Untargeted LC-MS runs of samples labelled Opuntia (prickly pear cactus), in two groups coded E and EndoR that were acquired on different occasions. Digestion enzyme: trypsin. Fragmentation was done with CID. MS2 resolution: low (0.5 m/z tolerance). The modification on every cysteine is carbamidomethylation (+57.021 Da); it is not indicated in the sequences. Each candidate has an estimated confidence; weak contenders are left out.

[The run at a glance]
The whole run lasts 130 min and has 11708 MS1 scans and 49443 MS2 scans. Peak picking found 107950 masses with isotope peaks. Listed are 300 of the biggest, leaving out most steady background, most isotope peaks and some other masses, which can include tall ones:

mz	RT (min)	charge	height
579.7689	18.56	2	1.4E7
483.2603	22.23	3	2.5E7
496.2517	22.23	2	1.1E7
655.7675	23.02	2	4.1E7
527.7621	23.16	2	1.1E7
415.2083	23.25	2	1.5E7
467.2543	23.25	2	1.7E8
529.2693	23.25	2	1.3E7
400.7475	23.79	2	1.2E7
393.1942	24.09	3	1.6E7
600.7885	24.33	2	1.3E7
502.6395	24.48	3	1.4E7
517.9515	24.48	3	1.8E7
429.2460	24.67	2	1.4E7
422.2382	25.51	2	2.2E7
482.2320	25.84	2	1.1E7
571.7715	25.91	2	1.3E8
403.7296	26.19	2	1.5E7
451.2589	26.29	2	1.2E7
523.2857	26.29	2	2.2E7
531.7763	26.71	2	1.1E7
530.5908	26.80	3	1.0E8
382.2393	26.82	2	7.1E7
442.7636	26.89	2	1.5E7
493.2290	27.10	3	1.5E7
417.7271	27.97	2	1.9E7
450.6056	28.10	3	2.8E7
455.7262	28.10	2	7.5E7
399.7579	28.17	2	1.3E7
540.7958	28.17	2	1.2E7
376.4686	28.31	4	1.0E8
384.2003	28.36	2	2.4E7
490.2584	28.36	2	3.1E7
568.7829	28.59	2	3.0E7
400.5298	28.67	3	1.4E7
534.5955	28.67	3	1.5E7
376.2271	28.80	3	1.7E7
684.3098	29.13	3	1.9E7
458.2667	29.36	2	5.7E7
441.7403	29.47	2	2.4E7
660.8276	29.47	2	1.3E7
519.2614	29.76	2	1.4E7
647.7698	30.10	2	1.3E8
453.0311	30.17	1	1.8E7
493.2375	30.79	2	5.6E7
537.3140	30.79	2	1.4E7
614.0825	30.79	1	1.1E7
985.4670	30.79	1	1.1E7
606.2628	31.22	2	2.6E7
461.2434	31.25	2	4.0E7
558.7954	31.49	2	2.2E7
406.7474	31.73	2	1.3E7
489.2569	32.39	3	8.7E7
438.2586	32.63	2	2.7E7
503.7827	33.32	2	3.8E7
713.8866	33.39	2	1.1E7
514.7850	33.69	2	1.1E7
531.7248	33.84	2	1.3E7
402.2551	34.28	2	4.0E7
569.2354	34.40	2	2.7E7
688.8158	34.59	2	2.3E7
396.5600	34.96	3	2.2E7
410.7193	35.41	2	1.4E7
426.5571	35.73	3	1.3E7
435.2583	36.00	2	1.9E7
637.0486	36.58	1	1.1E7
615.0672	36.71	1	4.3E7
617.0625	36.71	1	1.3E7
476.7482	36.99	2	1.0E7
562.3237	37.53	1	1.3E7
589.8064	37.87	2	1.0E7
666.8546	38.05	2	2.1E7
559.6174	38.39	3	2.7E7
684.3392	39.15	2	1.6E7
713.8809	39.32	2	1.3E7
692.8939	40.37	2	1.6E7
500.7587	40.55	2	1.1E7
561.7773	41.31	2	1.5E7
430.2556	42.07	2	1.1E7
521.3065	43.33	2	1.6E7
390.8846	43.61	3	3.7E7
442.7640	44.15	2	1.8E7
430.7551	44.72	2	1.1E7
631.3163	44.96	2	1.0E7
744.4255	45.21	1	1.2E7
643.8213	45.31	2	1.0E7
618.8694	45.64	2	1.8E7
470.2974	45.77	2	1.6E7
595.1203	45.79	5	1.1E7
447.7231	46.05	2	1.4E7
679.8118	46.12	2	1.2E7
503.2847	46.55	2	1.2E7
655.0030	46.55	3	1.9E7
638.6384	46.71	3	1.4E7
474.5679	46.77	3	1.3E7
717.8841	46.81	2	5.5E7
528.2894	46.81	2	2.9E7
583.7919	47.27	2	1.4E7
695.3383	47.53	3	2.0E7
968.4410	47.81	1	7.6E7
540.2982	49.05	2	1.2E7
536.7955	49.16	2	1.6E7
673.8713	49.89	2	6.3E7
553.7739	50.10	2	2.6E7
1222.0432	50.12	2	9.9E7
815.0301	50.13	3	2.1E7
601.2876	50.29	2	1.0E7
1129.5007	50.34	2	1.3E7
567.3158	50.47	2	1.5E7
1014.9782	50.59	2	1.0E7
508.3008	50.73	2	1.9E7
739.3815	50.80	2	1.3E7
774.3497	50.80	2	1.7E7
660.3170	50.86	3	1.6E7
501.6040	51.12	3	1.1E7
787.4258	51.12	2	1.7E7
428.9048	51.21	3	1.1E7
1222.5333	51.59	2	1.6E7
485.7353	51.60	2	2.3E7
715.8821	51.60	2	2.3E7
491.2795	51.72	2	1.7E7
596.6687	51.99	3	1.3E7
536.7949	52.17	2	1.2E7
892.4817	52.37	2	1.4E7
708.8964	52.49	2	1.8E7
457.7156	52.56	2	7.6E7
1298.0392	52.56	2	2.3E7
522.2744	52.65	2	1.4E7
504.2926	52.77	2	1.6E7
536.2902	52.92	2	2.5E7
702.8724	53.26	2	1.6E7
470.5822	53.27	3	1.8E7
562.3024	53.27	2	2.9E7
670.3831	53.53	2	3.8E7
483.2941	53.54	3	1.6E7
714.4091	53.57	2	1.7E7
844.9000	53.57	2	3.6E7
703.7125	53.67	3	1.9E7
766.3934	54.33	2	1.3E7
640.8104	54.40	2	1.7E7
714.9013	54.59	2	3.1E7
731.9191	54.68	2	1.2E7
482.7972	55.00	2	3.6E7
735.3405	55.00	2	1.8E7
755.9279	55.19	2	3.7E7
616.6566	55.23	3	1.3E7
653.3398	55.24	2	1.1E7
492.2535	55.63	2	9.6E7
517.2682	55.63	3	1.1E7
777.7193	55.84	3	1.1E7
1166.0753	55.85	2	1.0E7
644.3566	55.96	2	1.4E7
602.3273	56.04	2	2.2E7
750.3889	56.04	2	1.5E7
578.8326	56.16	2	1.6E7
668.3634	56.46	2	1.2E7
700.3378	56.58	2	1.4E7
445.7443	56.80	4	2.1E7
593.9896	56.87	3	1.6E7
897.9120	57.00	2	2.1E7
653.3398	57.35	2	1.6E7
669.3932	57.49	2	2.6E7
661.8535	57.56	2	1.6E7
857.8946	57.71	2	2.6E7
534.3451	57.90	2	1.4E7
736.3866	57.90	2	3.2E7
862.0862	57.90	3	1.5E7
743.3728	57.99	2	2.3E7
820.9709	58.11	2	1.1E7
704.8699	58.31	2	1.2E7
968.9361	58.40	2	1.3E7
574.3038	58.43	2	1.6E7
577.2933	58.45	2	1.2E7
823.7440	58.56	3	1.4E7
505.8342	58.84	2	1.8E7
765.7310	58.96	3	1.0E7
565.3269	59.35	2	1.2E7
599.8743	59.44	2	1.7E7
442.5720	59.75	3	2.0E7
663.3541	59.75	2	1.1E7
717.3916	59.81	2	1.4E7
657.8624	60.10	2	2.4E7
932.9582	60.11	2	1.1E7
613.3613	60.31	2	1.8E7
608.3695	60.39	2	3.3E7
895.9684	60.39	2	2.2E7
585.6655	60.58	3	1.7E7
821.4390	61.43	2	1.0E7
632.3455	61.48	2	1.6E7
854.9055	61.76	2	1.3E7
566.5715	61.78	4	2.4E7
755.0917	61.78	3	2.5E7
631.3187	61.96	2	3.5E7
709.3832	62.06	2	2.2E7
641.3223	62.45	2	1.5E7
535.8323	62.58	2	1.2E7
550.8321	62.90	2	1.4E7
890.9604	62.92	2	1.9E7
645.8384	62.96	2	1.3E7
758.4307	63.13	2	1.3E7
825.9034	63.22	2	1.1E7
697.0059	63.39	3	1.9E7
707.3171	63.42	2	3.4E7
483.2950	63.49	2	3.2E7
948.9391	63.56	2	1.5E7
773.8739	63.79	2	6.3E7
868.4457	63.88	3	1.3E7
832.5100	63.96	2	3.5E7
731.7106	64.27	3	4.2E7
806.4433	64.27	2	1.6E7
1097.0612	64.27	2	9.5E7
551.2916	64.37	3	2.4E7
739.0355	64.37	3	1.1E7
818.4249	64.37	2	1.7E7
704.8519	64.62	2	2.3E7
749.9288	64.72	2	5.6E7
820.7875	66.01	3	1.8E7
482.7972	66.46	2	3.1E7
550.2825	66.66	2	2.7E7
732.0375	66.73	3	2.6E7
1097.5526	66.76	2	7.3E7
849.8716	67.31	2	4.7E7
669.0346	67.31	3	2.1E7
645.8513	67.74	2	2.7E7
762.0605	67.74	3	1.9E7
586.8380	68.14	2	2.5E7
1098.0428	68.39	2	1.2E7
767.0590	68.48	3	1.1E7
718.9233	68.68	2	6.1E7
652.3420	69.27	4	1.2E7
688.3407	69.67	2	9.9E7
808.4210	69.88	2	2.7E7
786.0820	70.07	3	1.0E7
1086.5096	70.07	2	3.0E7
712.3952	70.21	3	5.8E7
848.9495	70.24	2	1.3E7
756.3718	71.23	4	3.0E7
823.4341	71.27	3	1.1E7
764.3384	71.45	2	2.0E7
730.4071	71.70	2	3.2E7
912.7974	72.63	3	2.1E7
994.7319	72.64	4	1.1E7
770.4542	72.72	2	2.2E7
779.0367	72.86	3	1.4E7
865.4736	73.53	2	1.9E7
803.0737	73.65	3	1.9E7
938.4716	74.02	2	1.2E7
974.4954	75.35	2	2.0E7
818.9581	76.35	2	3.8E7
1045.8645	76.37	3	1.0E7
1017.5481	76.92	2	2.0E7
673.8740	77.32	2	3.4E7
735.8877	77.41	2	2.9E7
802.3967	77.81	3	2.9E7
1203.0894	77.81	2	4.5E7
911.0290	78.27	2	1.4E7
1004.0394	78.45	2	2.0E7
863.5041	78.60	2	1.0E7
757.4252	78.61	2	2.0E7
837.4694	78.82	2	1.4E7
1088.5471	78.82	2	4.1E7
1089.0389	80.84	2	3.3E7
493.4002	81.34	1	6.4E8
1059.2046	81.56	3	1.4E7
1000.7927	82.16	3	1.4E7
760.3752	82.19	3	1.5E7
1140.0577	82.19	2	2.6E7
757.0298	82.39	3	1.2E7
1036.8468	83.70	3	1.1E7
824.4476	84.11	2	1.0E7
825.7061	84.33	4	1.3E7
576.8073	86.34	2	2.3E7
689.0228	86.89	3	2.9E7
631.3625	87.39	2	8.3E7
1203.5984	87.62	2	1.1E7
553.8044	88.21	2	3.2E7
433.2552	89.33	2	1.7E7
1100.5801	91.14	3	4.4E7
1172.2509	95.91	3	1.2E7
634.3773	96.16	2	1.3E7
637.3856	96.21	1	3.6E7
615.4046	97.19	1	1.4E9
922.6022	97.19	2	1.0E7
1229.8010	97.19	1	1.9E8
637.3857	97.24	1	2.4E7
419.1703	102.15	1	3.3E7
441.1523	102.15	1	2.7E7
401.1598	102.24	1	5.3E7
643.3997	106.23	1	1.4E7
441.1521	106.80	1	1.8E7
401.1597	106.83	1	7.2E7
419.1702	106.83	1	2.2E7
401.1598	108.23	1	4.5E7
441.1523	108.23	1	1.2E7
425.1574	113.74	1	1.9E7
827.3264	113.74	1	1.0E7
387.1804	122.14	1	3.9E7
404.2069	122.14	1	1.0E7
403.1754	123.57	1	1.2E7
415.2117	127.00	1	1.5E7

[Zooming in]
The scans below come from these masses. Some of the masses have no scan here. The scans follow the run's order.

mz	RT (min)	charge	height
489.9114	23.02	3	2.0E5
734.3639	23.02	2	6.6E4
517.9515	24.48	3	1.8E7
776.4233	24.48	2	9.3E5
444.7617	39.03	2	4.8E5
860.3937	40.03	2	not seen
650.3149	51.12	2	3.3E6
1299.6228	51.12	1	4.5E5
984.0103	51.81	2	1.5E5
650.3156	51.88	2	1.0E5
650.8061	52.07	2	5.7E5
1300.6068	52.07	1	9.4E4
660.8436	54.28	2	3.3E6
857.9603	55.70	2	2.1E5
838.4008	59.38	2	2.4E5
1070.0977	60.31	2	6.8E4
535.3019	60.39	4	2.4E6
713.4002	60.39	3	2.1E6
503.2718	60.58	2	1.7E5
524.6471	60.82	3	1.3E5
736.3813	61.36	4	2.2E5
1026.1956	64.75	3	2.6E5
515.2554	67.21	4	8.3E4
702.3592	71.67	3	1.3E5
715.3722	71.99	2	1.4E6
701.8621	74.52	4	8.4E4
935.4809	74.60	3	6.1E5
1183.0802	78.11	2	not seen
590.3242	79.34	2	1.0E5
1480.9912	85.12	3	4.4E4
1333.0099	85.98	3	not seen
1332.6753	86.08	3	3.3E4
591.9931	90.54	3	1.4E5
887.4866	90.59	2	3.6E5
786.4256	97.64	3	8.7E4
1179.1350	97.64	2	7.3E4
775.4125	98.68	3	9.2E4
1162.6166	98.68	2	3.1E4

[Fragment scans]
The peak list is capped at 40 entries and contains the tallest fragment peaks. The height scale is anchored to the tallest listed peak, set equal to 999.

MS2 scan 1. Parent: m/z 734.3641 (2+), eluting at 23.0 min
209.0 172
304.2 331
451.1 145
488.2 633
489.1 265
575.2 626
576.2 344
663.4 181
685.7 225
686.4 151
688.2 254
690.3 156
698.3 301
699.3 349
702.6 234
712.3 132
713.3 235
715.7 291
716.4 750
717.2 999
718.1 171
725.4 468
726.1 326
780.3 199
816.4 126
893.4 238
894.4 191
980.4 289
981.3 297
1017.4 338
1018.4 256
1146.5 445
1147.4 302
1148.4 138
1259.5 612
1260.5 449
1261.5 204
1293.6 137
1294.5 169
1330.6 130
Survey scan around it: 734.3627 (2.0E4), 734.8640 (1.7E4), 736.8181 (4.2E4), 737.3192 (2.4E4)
What each peak is:
488.2,y4
575.2,y5
1259.5,y11
725.4,p-H2O^2
1260.5,y11 isotope
1146.5,y10
1017.4,y9
304.2,b3-H2O
726.1,p-NH3^2
1147.4,y10 isotope
980.4,b9
489.1,y4 isotope
1018.4,y9 isotope
688.2,y6
893.4,b8
780.3,b7
209.0,b2
451.1,b4
1293.6,b12
1330.6,y12
816.4,y7
Proposed peptide: HAIESNQLSPTDR (0.99)

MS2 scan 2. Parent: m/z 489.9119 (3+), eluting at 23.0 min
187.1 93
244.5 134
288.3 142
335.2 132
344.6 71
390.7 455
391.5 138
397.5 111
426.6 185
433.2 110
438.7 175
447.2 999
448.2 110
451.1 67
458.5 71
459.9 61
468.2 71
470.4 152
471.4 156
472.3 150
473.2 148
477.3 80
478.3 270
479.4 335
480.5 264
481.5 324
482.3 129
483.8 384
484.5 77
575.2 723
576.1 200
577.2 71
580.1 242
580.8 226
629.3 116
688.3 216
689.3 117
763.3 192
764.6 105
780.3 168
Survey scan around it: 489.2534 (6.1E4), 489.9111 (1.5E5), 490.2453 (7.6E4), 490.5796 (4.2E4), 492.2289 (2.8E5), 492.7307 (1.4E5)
Same neutral mass as scan 1, at another charge and at about the same time. The peaks in common include scan 1's b4, b7, y5 and y6.
What each peak is:
447.2,b8^2
575.2,y5
390.7,b7^2
483.8,p-H2O^3
580.8,b11-H2O^2
688.3,y6
576.1,y5 isotope
763.3,b7-NH3
780.3,b7
288.3,y5^2
689.3,y6 isotope
433.2,b4-H2O
344.6,y6^2
451.1,b4
Proposed peptide: HAIESNQLSPTDR (0.90)

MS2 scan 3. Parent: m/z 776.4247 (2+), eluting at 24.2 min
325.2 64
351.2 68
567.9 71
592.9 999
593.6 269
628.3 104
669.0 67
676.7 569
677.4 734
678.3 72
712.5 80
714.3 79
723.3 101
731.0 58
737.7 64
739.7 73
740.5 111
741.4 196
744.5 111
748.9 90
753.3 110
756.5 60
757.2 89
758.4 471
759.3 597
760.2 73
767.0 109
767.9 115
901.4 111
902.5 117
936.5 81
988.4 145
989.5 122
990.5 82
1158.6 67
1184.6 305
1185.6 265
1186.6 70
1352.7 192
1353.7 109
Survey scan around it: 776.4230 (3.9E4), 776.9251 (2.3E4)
What each peak is:
592.9,y11^2
676.7,y13^2
1184.6,y11
1185.6,y11 isotope
741.4,y14^2
1352.7,y13
988.4,y9
901.4,y8
1353.7,y13 isotope
628.3,y12^2
351.2,b4-NH3
Proposed peptide: AKPAPVSPTNEELAK (0.99)

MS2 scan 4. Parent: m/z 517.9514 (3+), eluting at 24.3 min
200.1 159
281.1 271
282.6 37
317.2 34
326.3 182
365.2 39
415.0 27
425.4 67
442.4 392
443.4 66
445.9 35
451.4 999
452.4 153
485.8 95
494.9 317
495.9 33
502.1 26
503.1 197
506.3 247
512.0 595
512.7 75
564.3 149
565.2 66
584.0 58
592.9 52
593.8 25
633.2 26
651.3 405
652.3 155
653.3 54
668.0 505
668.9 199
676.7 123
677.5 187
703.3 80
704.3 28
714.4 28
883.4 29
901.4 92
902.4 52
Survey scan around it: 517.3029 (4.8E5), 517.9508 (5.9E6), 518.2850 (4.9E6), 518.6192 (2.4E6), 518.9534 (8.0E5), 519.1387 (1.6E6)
Same neutral mass as scan 3, at another charge and at about the same time. The peaks in common include that scan's y8, y11^2 and y13^2.
What each peak is:
451.4,y8^2
512.0,p-H2O^3
668.0,b13^2
651.3,b7
442.4,y8-H2O^2
494.9,y9^2
326.3,b7^2
200.1,b2
652.3,b7 isotope
564.3,b6
676.7,y13^2
485.8,y9-H2O^2
901.4,y8
425.4,b9^2
565.2,b6 isotope
902.4,y8 isotope
592.9,y11^2
282.6,b6^2
317.2,b7-H2O^2
883.4,y8-H2O
Proposed peptide: AKPAPVSPTNEELAK (0.90)

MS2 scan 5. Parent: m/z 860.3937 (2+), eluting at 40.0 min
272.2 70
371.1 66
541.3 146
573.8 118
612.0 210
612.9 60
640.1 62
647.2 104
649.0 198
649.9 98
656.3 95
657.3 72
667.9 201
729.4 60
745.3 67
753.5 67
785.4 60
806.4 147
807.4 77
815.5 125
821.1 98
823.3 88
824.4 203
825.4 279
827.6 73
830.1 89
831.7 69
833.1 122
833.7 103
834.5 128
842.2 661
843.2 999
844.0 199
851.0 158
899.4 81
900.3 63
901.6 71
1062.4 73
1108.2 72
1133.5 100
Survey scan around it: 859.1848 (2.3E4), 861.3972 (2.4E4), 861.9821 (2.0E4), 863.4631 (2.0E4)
What each peak is:
541.3,y5
1133.5,y10
656.3,y6
899.4,y8
1062.4,y9
272.2,y2
371.1,y3
640.1,b7-H2O
785.4,y7
Proposed peptide: SPTGDEAYNEN[+0.9840]GLVPR (0.90)

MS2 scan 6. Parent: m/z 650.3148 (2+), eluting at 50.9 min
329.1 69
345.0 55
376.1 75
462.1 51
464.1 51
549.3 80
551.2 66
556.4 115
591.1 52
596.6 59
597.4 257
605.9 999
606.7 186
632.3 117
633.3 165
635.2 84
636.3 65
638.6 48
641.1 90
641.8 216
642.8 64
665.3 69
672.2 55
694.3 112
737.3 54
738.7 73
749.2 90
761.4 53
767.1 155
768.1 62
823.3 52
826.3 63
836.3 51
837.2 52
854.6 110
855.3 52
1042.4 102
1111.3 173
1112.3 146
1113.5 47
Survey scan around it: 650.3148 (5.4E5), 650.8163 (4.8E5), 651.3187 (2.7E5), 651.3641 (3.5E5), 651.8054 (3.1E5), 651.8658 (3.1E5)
What each peak is:
1111.3,b10
1112.3,b10 isotope
641.1,p-H2O^2
749.2,b7
635.2,b6
376.1,b3
665.3,y6
551.2,y5
837.2,y8
836.3,b8
464.1,y4
Proposed peptide: FVESTANSFQVA (0.99)

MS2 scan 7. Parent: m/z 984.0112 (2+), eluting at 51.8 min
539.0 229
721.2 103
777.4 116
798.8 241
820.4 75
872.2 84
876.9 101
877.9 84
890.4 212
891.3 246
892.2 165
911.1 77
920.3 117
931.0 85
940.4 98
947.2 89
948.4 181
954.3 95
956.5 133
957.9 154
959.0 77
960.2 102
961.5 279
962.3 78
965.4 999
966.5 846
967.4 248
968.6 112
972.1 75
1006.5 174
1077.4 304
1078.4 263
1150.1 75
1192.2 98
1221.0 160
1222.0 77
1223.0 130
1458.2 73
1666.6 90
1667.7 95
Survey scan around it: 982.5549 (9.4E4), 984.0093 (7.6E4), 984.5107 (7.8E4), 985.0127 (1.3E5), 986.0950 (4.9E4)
What each peak is:
1077.4,y11
961.5,b9
1078.4,y11 isotope
891.3,y9
539.0,b10^2 or y11^2
890.4,b8
1006.5,y10
892.2,y9 isotope
777.4,b7
1667.7,b16 isotope
1666.6,b16
872.2,b8-H2O
962.3,b9 isotope
911.1,b18^2
820.4,y8
Proposed peptide: GKYADELIAN[+0.9840]AAYIATPGK (0.80)

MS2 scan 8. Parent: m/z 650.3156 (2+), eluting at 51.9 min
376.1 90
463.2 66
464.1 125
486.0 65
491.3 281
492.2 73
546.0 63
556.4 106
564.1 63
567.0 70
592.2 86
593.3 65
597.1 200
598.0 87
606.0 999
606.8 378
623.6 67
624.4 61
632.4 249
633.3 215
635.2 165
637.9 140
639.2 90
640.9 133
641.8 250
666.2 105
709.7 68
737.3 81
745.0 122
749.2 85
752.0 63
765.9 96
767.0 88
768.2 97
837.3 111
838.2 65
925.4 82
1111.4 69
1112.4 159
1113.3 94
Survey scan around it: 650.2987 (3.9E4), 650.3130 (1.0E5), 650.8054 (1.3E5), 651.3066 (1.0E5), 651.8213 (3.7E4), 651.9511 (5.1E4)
The same precursor as scan 6. Recurring here: that scan's b3, b6, b7, b10, y4 and y8.
What each peak is:
635.2,b6
464.1,y4
837.3,y8
376.1,b3
749.2,b7
1111.4,b10
463.2,b4
838.2,y8 isotope
564.1,b5
Proposed peptide: FVESTANSFQVA (0.99)

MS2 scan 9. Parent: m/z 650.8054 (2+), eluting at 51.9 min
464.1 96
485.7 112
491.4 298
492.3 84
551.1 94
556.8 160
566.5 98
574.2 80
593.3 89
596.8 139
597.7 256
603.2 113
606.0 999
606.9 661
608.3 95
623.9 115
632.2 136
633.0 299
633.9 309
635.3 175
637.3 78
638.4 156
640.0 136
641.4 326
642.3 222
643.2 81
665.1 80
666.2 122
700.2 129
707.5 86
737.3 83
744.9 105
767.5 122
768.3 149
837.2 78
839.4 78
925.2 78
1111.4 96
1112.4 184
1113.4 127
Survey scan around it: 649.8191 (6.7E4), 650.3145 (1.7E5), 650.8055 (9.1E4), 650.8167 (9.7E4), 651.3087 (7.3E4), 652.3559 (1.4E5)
Relative to scan 6, the neutral mass is about 0.98 Da heavier. Recurring here: that scan's b6, y4 and y5.
What each peak is:
641.4,p-H2O^2
1112.4,b10
635.3,b6
1113.4,b10 isotope
666.2,y6
464.1,y4
551.1,y5
737.3,y7
925.2,y9
837.2,b8
Proposed peptide: FVESTAN[+0.9840]SFQVA (0.98)

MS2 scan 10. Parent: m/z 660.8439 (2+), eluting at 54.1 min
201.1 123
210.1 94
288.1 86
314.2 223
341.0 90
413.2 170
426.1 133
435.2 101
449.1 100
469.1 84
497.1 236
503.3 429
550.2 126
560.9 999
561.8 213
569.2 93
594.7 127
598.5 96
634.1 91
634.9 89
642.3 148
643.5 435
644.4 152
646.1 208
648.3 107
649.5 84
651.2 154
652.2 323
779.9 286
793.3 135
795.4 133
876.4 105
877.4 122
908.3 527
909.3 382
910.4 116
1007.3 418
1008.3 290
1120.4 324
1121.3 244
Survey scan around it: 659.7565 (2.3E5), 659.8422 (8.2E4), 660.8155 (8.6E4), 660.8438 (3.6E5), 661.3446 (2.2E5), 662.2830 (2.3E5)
What each peak is:
560.9,y9^2
908.3,y7
1007.3,y8
909.3,y7 isotope
1120.4,y9
652.2,p-H2O^2
1008.3,y8 isotope
1121.3,y9 isotope
314.2,b3
413.2,b4
642.3,b6
793.3,y6
550.2,y4
201.1,b2
435.2,y3
288.1,y2
Proposed peptide: TVLVDNEDFLR (0.99)

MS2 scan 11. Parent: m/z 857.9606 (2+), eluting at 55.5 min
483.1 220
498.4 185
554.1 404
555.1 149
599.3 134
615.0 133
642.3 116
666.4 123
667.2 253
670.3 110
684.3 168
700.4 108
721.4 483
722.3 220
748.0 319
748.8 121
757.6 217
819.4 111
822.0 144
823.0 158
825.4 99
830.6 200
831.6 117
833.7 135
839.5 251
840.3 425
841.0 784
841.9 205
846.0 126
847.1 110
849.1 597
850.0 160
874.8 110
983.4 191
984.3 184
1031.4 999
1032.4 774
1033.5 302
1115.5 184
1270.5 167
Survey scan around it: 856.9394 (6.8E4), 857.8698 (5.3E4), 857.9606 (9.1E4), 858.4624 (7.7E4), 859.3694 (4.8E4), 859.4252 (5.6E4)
What each peak is:
1031.4,y9
1032.4,y9 isotope
849.1,p-H2O^2
554.1,b5-NH3
667.2,b6-NH3
483.1,b4-NH3
498.4,y4
684.3,b6
555.1,b5-NH3 isotope
599.3,y5
666.4,b6-H2O
670.3,y6
Proposed peptide: QQQDALPTYATPILR (0.90)

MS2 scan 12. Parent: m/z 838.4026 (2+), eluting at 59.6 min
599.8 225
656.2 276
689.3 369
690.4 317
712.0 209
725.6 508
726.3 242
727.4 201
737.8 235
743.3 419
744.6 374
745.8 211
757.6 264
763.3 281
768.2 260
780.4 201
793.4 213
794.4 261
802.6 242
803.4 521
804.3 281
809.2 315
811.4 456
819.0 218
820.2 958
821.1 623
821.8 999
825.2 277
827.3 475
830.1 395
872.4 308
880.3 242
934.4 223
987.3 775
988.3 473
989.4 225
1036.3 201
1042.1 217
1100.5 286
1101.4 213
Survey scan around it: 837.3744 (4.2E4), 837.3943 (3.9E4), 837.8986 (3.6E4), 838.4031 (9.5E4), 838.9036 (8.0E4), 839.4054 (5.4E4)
What each peak is:
987.3,y8
988.3,y8 isotope
743.3,y6
689.3,b6
872.4,y7
1100.5,y9
656.2,y5
1101.4,y9 isotope
Proposed peptide: ILYDAIDESNGFYR (0.90)

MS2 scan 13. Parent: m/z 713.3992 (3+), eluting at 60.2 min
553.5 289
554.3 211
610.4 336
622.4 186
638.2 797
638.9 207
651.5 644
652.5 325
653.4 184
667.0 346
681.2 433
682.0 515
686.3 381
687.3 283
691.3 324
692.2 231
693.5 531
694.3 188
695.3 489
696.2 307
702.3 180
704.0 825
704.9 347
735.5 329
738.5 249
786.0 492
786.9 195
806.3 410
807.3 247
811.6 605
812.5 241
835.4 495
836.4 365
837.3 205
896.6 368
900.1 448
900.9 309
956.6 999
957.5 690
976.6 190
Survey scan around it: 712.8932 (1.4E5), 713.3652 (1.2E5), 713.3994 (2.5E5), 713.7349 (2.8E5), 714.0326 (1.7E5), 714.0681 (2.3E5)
What each peak is:
956.6,y17^2
638.2,y11^2 or y17^3
835.4,y15^2
786.0,y14^2
900.1,y16^2
806.3,y7
667.0,b12^2
610.4,b11^2
735.5,y13^2
691.3,y6
807.3,y7 isotope
Proposed peptide: LLLEVTGHKDLLDGNPYLK (0.99)

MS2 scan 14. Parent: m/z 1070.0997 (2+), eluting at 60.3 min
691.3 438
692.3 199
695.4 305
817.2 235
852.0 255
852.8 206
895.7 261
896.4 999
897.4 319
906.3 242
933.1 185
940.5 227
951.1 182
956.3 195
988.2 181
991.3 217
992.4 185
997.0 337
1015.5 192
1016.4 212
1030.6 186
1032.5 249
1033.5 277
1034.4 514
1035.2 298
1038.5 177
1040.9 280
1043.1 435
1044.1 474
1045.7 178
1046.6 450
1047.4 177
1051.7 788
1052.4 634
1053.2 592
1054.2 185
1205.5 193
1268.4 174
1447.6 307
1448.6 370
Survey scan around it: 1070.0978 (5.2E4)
What each peak is:
691.3,y6
1447.6,b13
1032.5,y9
991.3,b9
692.3,y6 isotope
956.3,y17^2
1015.5,y9-NH3
Proposed peptide: LLLEVTGHKDLLDGNPYLK isolated at M+1 (0.30)

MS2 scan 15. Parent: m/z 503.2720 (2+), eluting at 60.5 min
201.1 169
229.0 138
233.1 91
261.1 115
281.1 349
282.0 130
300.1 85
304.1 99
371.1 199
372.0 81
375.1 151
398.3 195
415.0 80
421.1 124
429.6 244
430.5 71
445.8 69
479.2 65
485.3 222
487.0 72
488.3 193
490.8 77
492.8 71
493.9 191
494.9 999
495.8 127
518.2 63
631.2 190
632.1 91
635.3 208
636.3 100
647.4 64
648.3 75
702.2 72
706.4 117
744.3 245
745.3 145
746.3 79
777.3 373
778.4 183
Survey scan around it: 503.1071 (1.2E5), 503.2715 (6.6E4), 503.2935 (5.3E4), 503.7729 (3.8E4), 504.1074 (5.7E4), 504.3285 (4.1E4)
What each peak is:
777.3,y7
635.3,y5
371.1,b4
488.3,y4
631.2,b6
778.4,y7 isotope
201.1,a2
375.1,y3
229.0,b2
706.4,y6
636.3,y5 isotope
304.1,y2
632.1,b6 isotope
300.1,b3
702.2,b7
445.8,y8^2
518.2,b5
Proposed peptide: DIAAFLAER (0.99)

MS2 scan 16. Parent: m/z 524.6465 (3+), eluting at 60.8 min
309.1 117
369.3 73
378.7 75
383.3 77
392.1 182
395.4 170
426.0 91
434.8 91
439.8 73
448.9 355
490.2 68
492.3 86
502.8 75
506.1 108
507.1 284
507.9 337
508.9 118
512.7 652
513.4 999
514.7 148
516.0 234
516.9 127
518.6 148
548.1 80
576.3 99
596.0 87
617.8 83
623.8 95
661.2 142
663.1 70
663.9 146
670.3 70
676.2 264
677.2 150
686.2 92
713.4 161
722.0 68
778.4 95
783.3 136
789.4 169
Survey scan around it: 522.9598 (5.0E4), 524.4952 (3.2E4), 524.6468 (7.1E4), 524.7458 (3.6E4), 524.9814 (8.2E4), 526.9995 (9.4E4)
What each peak is:
448.9,b8^2
507.9,y9^2
676.2,y6
392.1,b7^2
395.4,y7^2
789.4,y7
677.2,y6 isotope
518.6,p-H2O^3
663.9,b12^2
783.3,b7
492.3,b9^2
383.3,b7-H2O^2
439.8,b8-H2O^2
670.3,b6
722.0,y13^2
Proposed peptide: EKGIELILSTEIVK (0.85)

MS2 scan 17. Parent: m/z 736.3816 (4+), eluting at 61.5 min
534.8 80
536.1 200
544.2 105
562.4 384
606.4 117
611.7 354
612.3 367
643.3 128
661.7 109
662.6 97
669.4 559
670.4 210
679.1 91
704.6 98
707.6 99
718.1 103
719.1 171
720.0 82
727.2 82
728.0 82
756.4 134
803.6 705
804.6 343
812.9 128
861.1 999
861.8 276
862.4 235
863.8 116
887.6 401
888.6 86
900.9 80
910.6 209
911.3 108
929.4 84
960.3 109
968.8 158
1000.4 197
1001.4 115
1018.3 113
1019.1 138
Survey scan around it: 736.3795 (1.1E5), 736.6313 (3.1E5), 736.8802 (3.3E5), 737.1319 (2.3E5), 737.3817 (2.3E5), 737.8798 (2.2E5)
What each peak is:
861.1,y17^2
803.6,y16^2
669.4,b11^2
562.4,b9^2
612.3,b10^2
910.6,y18^2
960.3,b8
718.1,b12^2
704.6,y14^2
Proposed peptide: RPIDSVYEYVDPTPIASASIAQVHSAR (0.85)

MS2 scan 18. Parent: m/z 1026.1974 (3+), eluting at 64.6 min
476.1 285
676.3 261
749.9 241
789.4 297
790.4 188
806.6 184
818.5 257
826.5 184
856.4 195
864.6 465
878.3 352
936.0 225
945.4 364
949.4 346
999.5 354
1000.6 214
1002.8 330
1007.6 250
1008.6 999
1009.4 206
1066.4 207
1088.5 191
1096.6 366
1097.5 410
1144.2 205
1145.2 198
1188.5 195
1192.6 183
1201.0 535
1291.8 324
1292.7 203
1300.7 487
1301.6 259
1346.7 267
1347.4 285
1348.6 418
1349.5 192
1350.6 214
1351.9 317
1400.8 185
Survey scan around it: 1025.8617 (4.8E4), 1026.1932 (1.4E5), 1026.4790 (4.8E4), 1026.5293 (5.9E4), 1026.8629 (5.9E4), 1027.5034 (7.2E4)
What each peak is:
1008.6,b18^2
1201.0,b22^2
864.6,b16^2
1348.6,y12
945.4,y9
1351.9,b25^2
789.4,y7
476.1,y4
676.3,y6
936.0,b17-H2O^2
1066.4,b19^2
1188.5,y11
856.4,b16-NH3^2 or b16-H2O^2
1349.5,y12 isotope
790.4,y7 isotope
Proposed peptide: KFILPENANMEAISAVCQDGVLTVTVEK (0.90)

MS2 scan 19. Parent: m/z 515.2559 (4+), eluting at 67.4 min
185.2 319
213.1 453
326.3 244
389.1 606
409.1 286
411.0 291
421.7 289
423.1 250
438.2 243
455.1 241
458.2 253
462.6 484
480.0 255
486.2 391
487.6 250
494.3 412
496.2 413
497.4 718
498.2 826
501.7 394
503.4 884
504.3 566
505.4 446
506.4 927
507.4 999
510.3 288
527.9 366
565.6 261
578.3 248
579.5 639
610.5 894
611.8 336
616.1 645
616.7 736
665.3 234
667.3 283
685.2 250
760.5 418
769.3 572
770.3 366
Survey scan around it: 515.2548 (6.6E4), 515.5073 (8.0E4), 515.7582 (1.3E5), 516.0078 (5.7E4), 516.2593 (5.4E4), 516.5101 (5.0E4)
What each peak is: no assignments
Proposed peptide: unknown

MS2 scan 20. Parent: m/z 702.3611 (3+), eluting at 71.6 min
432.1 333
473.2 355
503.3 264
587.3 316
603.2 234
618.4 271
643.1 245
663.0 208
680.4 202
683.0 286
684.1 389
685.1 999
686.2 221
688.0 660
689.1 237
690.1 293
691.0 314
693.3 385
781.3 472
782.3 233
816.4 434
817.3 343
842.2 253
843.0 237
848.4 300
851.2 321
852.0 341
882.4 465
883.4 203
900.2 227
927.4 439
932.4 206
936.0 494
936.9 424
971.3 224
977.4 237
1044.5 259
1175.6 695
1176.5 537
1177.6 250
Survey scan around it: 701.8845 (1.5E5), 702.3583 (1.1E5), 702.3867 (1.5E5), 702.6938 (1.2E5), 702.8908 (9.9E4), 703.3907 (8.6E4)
What each peak is:
936.0,y17^2
781.3,y7
882.4,y8
851.2,y15^2
618.4,y6
503.3,y5 or b9^2
603.2,b11-H2O^2
782.3,y7 isotope
663.0,b12^2
883.4,y8 isotope
680.4,b6
Proposed peptide: SFGLFKPDLSMTYDVGLSK (0.90)

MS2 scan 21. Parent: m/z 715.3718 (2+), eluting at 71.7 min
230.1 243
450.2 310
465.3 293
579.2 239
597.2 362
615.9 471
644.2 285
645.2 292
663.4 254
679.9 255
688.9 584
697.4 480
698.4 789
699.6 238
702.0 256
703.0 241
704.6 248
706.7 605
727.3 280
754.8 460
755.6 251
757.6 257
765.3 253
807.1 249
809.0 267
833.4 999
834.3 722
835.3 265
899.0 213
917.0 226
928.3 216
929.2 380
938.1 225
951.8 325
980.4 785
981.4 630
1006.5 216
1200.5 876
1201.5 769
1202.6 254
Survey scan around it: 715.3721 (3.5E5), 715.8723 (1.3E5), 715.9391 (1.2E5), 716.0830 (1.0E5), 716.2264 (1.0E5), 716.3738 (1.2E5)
What each peak is:
833.4,y7
1200.5,y10
980.4,y8
1201.5,y10 isotope
706.7,p-H2O^2
597.2,b5
450.2,b4
230.1,b2
579.2,b5-H2O
Proposed peptide: TQGYFPIDFTLK (0.90)

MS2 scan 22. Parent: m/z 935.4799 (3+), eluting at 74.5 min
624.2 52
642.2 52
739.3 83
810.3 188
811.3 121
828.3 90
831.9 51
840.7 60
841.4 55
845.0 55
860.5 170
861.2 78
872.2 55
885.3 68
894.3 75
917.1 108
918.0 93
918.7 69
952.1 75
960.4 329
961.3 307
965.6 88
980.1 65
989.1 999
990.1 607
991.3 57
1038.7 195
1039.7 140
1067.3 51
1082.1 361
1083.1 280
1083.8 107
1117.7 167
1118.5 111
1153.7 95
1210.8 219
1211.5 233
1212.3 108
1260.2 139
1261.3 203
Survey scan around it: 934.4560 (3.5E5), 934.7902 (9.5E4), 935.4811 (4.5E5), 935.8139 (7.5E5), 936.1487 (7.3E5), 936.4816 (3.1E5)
What each peak is:
989.1,y19^2
1082.1,y21^2
960.4,y18^2
1210.8,y24^2
1038.7,y20^2
810.3,b9-H2O
860.5,y16^2 or b18^2
1117.7,y22^2
1260.2,y25^2
811.3,b9-H2O isotope
917.1,y17^2
828.3,b9
885.3,b10
980.1,y19-H2O^2
840.7,y25^3
642.2,b7
Proposed peptide: TALVDAASVGSLMTTTEAAVVEAPKDEK (0.90)

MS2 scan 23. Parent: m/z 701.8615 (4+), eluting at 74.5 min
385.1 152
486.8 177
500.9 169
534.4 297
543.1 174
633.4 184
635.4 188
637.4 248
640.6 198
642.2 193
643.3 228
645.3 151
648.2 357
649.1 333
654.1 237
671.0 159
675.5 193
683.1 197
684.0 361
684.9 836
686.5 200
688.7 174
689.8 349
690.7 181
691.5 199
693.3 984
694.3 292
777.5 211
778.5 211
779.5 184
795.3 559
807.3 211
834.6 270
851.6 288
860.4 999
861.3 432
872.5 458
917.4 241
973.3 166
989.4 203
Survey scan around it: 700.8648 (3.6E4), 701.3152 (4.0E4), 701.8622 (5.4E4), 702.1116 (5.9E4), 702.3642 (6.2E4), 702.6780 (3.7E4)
Same neutral mass as scan 22, in a different charge state and at about the same time. Shared peaks include that scan's b7, y17^2 and y19^2.
What each peak is:
860.4,y16^2 or b18^2
795.3,y15^2
851.6,b18-H2O^2 or y16-H2O^2
917.4,y17^2
643.3,y12^2
989.4,y19^2
642.2,b7
385.1,b4
Proposed peptide: TALVDAASVGSLMTTTEAAVVEAPKDEK (0.90)

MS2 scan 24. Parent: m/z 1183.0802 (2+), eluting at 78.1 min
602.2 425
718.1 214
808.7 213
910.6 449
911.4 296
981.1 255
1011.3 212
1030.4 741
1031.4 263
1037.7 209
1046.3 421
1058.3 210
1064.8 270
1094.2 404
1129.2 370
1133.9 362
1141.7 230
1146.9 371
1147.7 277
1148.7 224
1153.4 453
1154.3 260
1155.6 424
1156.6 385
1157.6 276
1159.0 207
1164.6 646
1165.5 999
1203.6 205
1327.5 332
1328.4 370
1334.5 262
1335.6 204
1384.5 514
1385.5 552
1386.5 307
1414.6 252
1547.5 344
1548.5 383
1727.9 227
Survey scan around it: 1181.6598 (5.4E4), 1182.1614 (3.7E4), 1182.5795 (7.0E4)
What each peak is:
1030.4,y9
1385.5,y13 isotope
1384.5,y13
602.2,y5
1548.5,y14 isotope
1547.5,y14
1327.5,y12
1031.4,y9 isotope
1334.5,b13
718.1,b7
1335.6,b13 isotope
Proposed peptide: VGIFDADVYGPSLPTMVNPESR isolated at M+1 (0.40); VGIFDADVYGPSLPTMVSPENR isolated at M+1 (0.40)

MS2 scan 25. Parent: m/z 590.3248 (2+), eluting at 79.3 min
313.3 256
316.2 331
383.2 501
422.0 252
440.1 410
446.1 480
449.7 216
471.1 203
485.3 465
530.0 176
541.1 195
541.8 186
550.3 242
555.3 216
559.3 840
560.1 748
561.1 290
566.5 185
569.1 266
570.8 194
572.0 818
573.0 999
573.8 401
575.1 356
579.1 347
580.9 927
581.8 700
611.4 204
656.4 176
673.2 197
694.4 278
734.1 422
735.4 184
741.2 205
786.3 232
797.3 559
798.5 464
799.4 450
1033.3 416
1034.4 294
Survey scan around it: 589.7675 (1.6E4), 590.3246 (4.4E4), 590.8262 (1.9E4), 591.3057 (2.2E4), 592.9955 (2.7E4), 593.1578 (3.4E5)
What each peak is:
580.9,p-H2O^2
797.3,y7
383.2,b4
446.1,y4
485.3,y9^2
734.1,b7
1033.3,b10
440.1,b5
1034.4,b10 isotope
569.1,b6-H2O
422.0,b5-H2O
449.7,y8^2
Proposed peptide: [-17.0265]-QVATGFFSVIK (0.99)

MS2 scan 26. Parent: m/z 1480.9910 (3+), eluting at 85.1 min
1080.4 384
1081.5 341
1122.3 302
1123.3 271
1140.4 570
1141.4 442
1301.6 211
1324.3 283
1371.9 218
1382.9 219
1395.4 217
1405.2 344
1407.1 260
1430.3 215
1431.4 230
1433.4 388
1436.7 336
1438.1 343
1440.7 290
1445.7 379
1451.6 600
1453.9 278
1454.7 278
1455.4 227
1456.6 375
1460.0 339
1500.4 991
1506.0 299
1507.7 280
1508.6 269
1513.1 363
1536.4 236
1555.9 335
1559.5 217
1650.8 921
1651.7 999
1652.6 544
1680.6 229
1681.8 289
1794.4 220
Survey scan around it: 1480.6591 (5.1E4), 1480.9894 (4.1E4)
What each peak is:
1080.4,y9
1681.8,y14
1454.7,y12
1680.6,b29^2
Proposed peptide: TFHGAPAEESIPQFDTQQYYSTMQQVMENPQFMAMAER isolated at M+2 (0.20); TFHGAPAEESIPQFDTQQYYSTMQQVMEN[+0.9840]PQFMAMAER isolated at M+1 (0.10); TFHGAPAEESIPQFDTQQ[+0.9840]YYSTMQQVMENPQFMAMAER isolated at M+1 (0.10); TFHGAPAEESIPQFDTQQYYSTMQ[+0.9840]QVMENPQFMAMAER isolated at M+1 (0.05)

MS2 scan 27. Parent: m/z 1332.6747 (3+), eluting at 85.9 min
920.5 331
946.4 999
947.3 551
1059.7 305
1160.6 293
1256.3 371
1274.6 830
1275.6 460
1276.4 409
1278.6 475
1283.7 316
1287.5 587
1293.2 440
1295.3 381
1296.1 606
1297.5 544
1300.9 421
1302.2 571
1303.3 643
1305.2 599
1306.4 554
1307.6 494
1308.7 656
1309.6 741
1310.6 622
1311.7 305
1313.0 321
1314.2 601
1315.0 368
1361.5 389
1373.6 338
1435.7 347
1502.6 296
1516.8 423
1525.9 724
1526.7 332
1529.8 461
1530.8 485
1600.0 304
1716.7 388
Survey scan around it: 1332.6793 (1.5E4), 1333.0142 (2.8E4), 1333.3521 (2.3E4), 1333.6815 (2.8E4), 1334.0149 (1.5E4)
What each peak is:
946.4,y9
1274.6,y12
1525.9,b28^2
1308.7,y24^2
947.3,y9 isotope
1529.8,y28^2
1275.6,y12 isotope
1716.7,y16
1295.3,y36^3
1373.6,y13
1059.7,y10
1160.6,y11
Proposed peptide: LLAHLGFSVPEESIETVQDDVSQQVNTLGLEDNIASK (0.60)

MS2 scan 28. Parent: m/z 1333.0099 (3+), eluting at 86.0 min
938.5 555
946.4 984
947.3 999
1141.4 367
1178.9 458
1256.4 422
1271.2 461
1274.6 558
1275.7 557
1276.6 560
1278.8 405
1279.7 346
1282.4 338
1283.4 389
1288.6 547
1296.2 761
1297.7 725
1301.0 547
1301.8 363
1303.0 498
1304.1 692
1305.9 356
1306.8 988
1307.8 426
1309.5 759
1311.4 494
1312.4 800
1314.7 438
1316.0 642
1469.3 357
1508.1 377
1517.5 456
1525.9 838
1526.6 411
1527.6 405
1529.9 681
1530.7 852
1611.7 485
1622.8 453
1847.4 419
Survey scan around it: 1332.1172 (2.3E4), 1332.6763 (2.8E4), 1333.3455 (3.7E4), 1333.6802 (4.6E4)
What each peak is:
946.4,y9
1525.9,b28^2
1312.4,b24^2
1529.9,y28^2
1274.6,y12
1275.7,y12 isotope
938.5,b9
1622.8,b15 or y30^2
1469.3,b27^2
Proposed peptide: LLAHLGFSVPEESIETVQDDVSQQVNTLGLEDNIASK isolated at M+1 (0.60)

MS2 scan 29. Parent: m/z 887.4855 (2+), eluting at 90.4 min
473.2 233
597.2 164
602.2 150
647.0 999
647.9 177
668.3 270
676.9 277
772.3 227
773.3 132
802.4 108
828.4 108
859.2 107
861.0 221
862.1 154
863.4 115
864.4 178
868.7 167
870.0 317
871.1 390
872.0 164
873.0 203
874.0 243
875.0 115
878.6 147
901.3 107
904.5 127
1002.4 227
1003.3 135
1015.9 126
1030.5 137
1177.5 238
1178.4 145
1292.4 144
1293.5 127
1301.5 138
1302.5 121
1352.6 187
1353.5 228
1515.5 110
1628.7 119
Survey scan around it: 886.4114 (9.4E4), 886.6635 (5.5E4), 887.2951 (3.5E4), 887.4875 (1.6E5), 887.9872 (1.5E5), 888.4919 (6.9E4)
What each peak is:
1177.5,y10
473.2,y4
772.3,y7
1002.4,b9
597.2,b6
602.2,y5
878.6,p-H2O^2
1178.4,y10 isotope
1301.5,b12
1030.5,y9
1003.3,b9 isotope
773.3,y7 isotope
1302.5,b12 isotope
901.3,y8
Proposed peptide: AALDLIFEEGLENVIK (0.90)

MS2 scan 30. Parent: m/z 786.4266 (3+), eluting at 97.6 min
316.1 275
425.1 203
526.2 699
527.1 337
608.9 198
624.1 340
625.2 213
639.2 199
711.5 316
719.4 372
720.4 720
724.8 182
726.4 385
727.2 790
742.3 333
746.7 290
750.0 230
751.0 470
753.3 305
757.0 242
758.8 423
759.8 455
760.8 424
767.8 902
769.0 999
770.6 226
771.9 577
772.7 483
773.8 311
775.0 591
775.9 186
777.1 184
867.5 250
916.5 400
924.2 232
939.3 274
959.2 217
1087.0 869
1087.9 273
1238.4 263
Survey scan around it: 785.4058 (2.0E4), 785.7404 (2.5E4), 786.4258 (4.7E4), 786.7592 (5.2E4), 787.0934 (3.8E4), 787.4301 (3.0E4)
What each peak is:
1087.0,y20^2
526.2,y4
916.5,b18^2
726.4,y13^2
624.1,b6
939.3,y8
867.5,y16^2
924.2,y17^2
425.1,y3
639.2,y5
608.9,b12-H2O^2
Proposed peptide: ANPDIIPSVLTLALNDAITYDK (0.90)

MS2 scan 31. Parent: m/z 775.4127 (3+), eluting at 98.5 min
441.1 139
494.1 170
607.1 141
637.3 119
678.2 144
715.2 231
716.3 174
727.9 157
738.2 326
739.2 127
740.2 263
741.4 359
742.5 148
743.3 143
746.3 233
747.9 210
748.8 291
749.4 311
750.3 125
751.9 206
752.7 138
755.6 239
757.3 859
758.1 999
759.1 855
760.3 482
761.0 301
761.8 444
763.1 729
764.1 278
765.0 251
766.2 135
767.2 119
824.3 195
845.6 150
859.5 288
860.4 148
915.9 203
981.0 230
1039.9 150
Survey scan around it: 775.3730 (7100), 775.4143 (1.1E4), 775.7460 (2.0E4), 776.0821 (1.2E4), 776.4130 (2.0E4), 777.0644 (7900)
What each peak is:
859.5,b18^2
915.9,b19^2
824.3,b17^2
494.1,y4
845.6,y17^2
1039.9,y21^2
678.2,y6
607.1,y5
Proposed peptide: FVFLGAGEAGTGIAELIALEMSK (0.90)

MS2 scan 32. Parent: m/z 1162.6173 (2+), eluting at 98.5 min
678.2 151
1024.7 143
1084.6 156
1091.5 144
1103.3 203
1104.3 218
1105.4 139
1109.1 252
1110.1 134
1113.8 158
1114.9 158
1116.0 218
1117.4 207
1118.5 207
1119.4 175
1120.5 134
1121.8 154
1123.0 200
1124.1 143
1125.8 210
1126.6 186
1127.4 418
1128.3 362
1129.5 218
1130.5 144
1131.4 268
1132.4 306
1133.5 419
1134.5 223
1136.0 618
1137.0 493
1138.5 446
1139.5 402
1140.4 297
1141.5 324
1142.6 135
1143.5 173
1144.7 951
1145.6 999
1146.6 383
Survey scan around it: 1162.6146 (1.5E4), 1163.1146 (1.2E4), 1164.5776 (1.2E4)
What each peak is:
678.2,y6
Proposed peptide: FVFLGAGEAGTGIAELIALEMSK (0.60)

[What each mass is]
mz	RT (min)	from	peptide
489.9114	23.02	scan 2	HAIESNQLSPTDR
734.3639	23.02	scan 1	HAIESNQLSPTDR
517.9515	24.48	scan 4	AKPAPVSPTNEELAK
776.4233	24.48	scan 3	AKPAPVSPTNEELAK
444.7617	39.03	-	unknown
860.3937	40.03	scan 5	SPTGDEAYNEN[+0.9840]GLVPR
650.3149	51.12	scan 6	FVESTANSFQVA
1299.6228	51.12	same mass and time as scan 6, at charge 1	FVESTANSFQVA
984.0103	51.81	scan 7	GKYADELIAN[+0.9840]AAYIATPGK (uncertain)
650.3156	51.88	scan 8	FVESTANSFQVA
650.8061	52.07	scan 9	FVESTAN[+0.9840]SFQVA
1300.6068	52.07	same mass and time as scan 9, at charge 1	FVESTAN[+0.9840]SFQVA
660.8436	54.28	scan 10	TVLVDNEDFLR
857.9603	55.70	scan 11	QQQDALPTYATPILR
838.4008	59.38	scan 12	ILYDAIDESNGFYR
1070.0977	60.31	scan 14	LLLEVTGHKDLLDGNPYLK isolated at M+1 (only a guess)
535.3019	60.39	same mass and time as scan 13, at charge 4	LLLEVTGHKDLLDGNPYLK
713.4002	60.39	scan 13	LLLEVTGHKDLLDGNPYLK
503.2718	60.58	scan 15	DIAAFLAER
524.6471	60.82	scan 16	EKGIELILSTEIVK
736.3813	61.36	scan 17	RPIDSVYEYVDPTPIASASIAQVHSAR
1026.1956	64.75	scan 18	KFILPENANMEAISAVCQDGVLTVTVEK
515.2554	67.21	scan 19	unknown
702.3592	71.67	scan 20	SFGLFKPDLSMTYDVGLSK
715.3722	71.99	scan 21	TQGYFPIDFTLK
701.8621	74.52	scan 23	TALVDAASVGSLMTTTEAAVVEAPKDEK
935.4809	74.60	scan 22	TALVDAASVGSLMTTTEAAVVEAPKDEK
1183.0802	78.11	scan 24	VGIFDADVYGPSLPTMVNPESR isolated at M+1 (only a guess)
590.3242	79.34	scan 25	[-17.0265]-QVATGFFSVIK
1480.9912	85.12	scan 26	TFHGAPAEESIPQFDTQQYYSTMQQVMENPQFMAMAER isolated at M+2 (only a guess)
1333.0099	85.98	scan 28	LLAHLGFSVPEESIETVQDDVSQQVNTLGLEDNIASK isolated at M+1 (uncertain)
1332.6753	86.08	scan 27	LLAHLGFSVPEESIETVQDDVSQQVNTLGLEDNIASK (uncertain)
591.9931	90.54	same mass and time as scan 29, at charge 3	AALDLIFEEGLENVIK
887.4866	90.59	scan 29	AALDLIFEEGLENVIK
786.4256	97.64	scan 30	ANPDIIPSVLTLALNDAITYDK
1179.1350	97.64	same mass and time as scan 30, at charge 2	ANPDIIPSVLTLALNDAITYDK
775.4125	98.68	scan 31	FVFLGAGEAGTGIAELIALEMSK
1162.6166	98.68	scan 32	FVFLGAGEAGTGIAELIALEMSK (uncertain)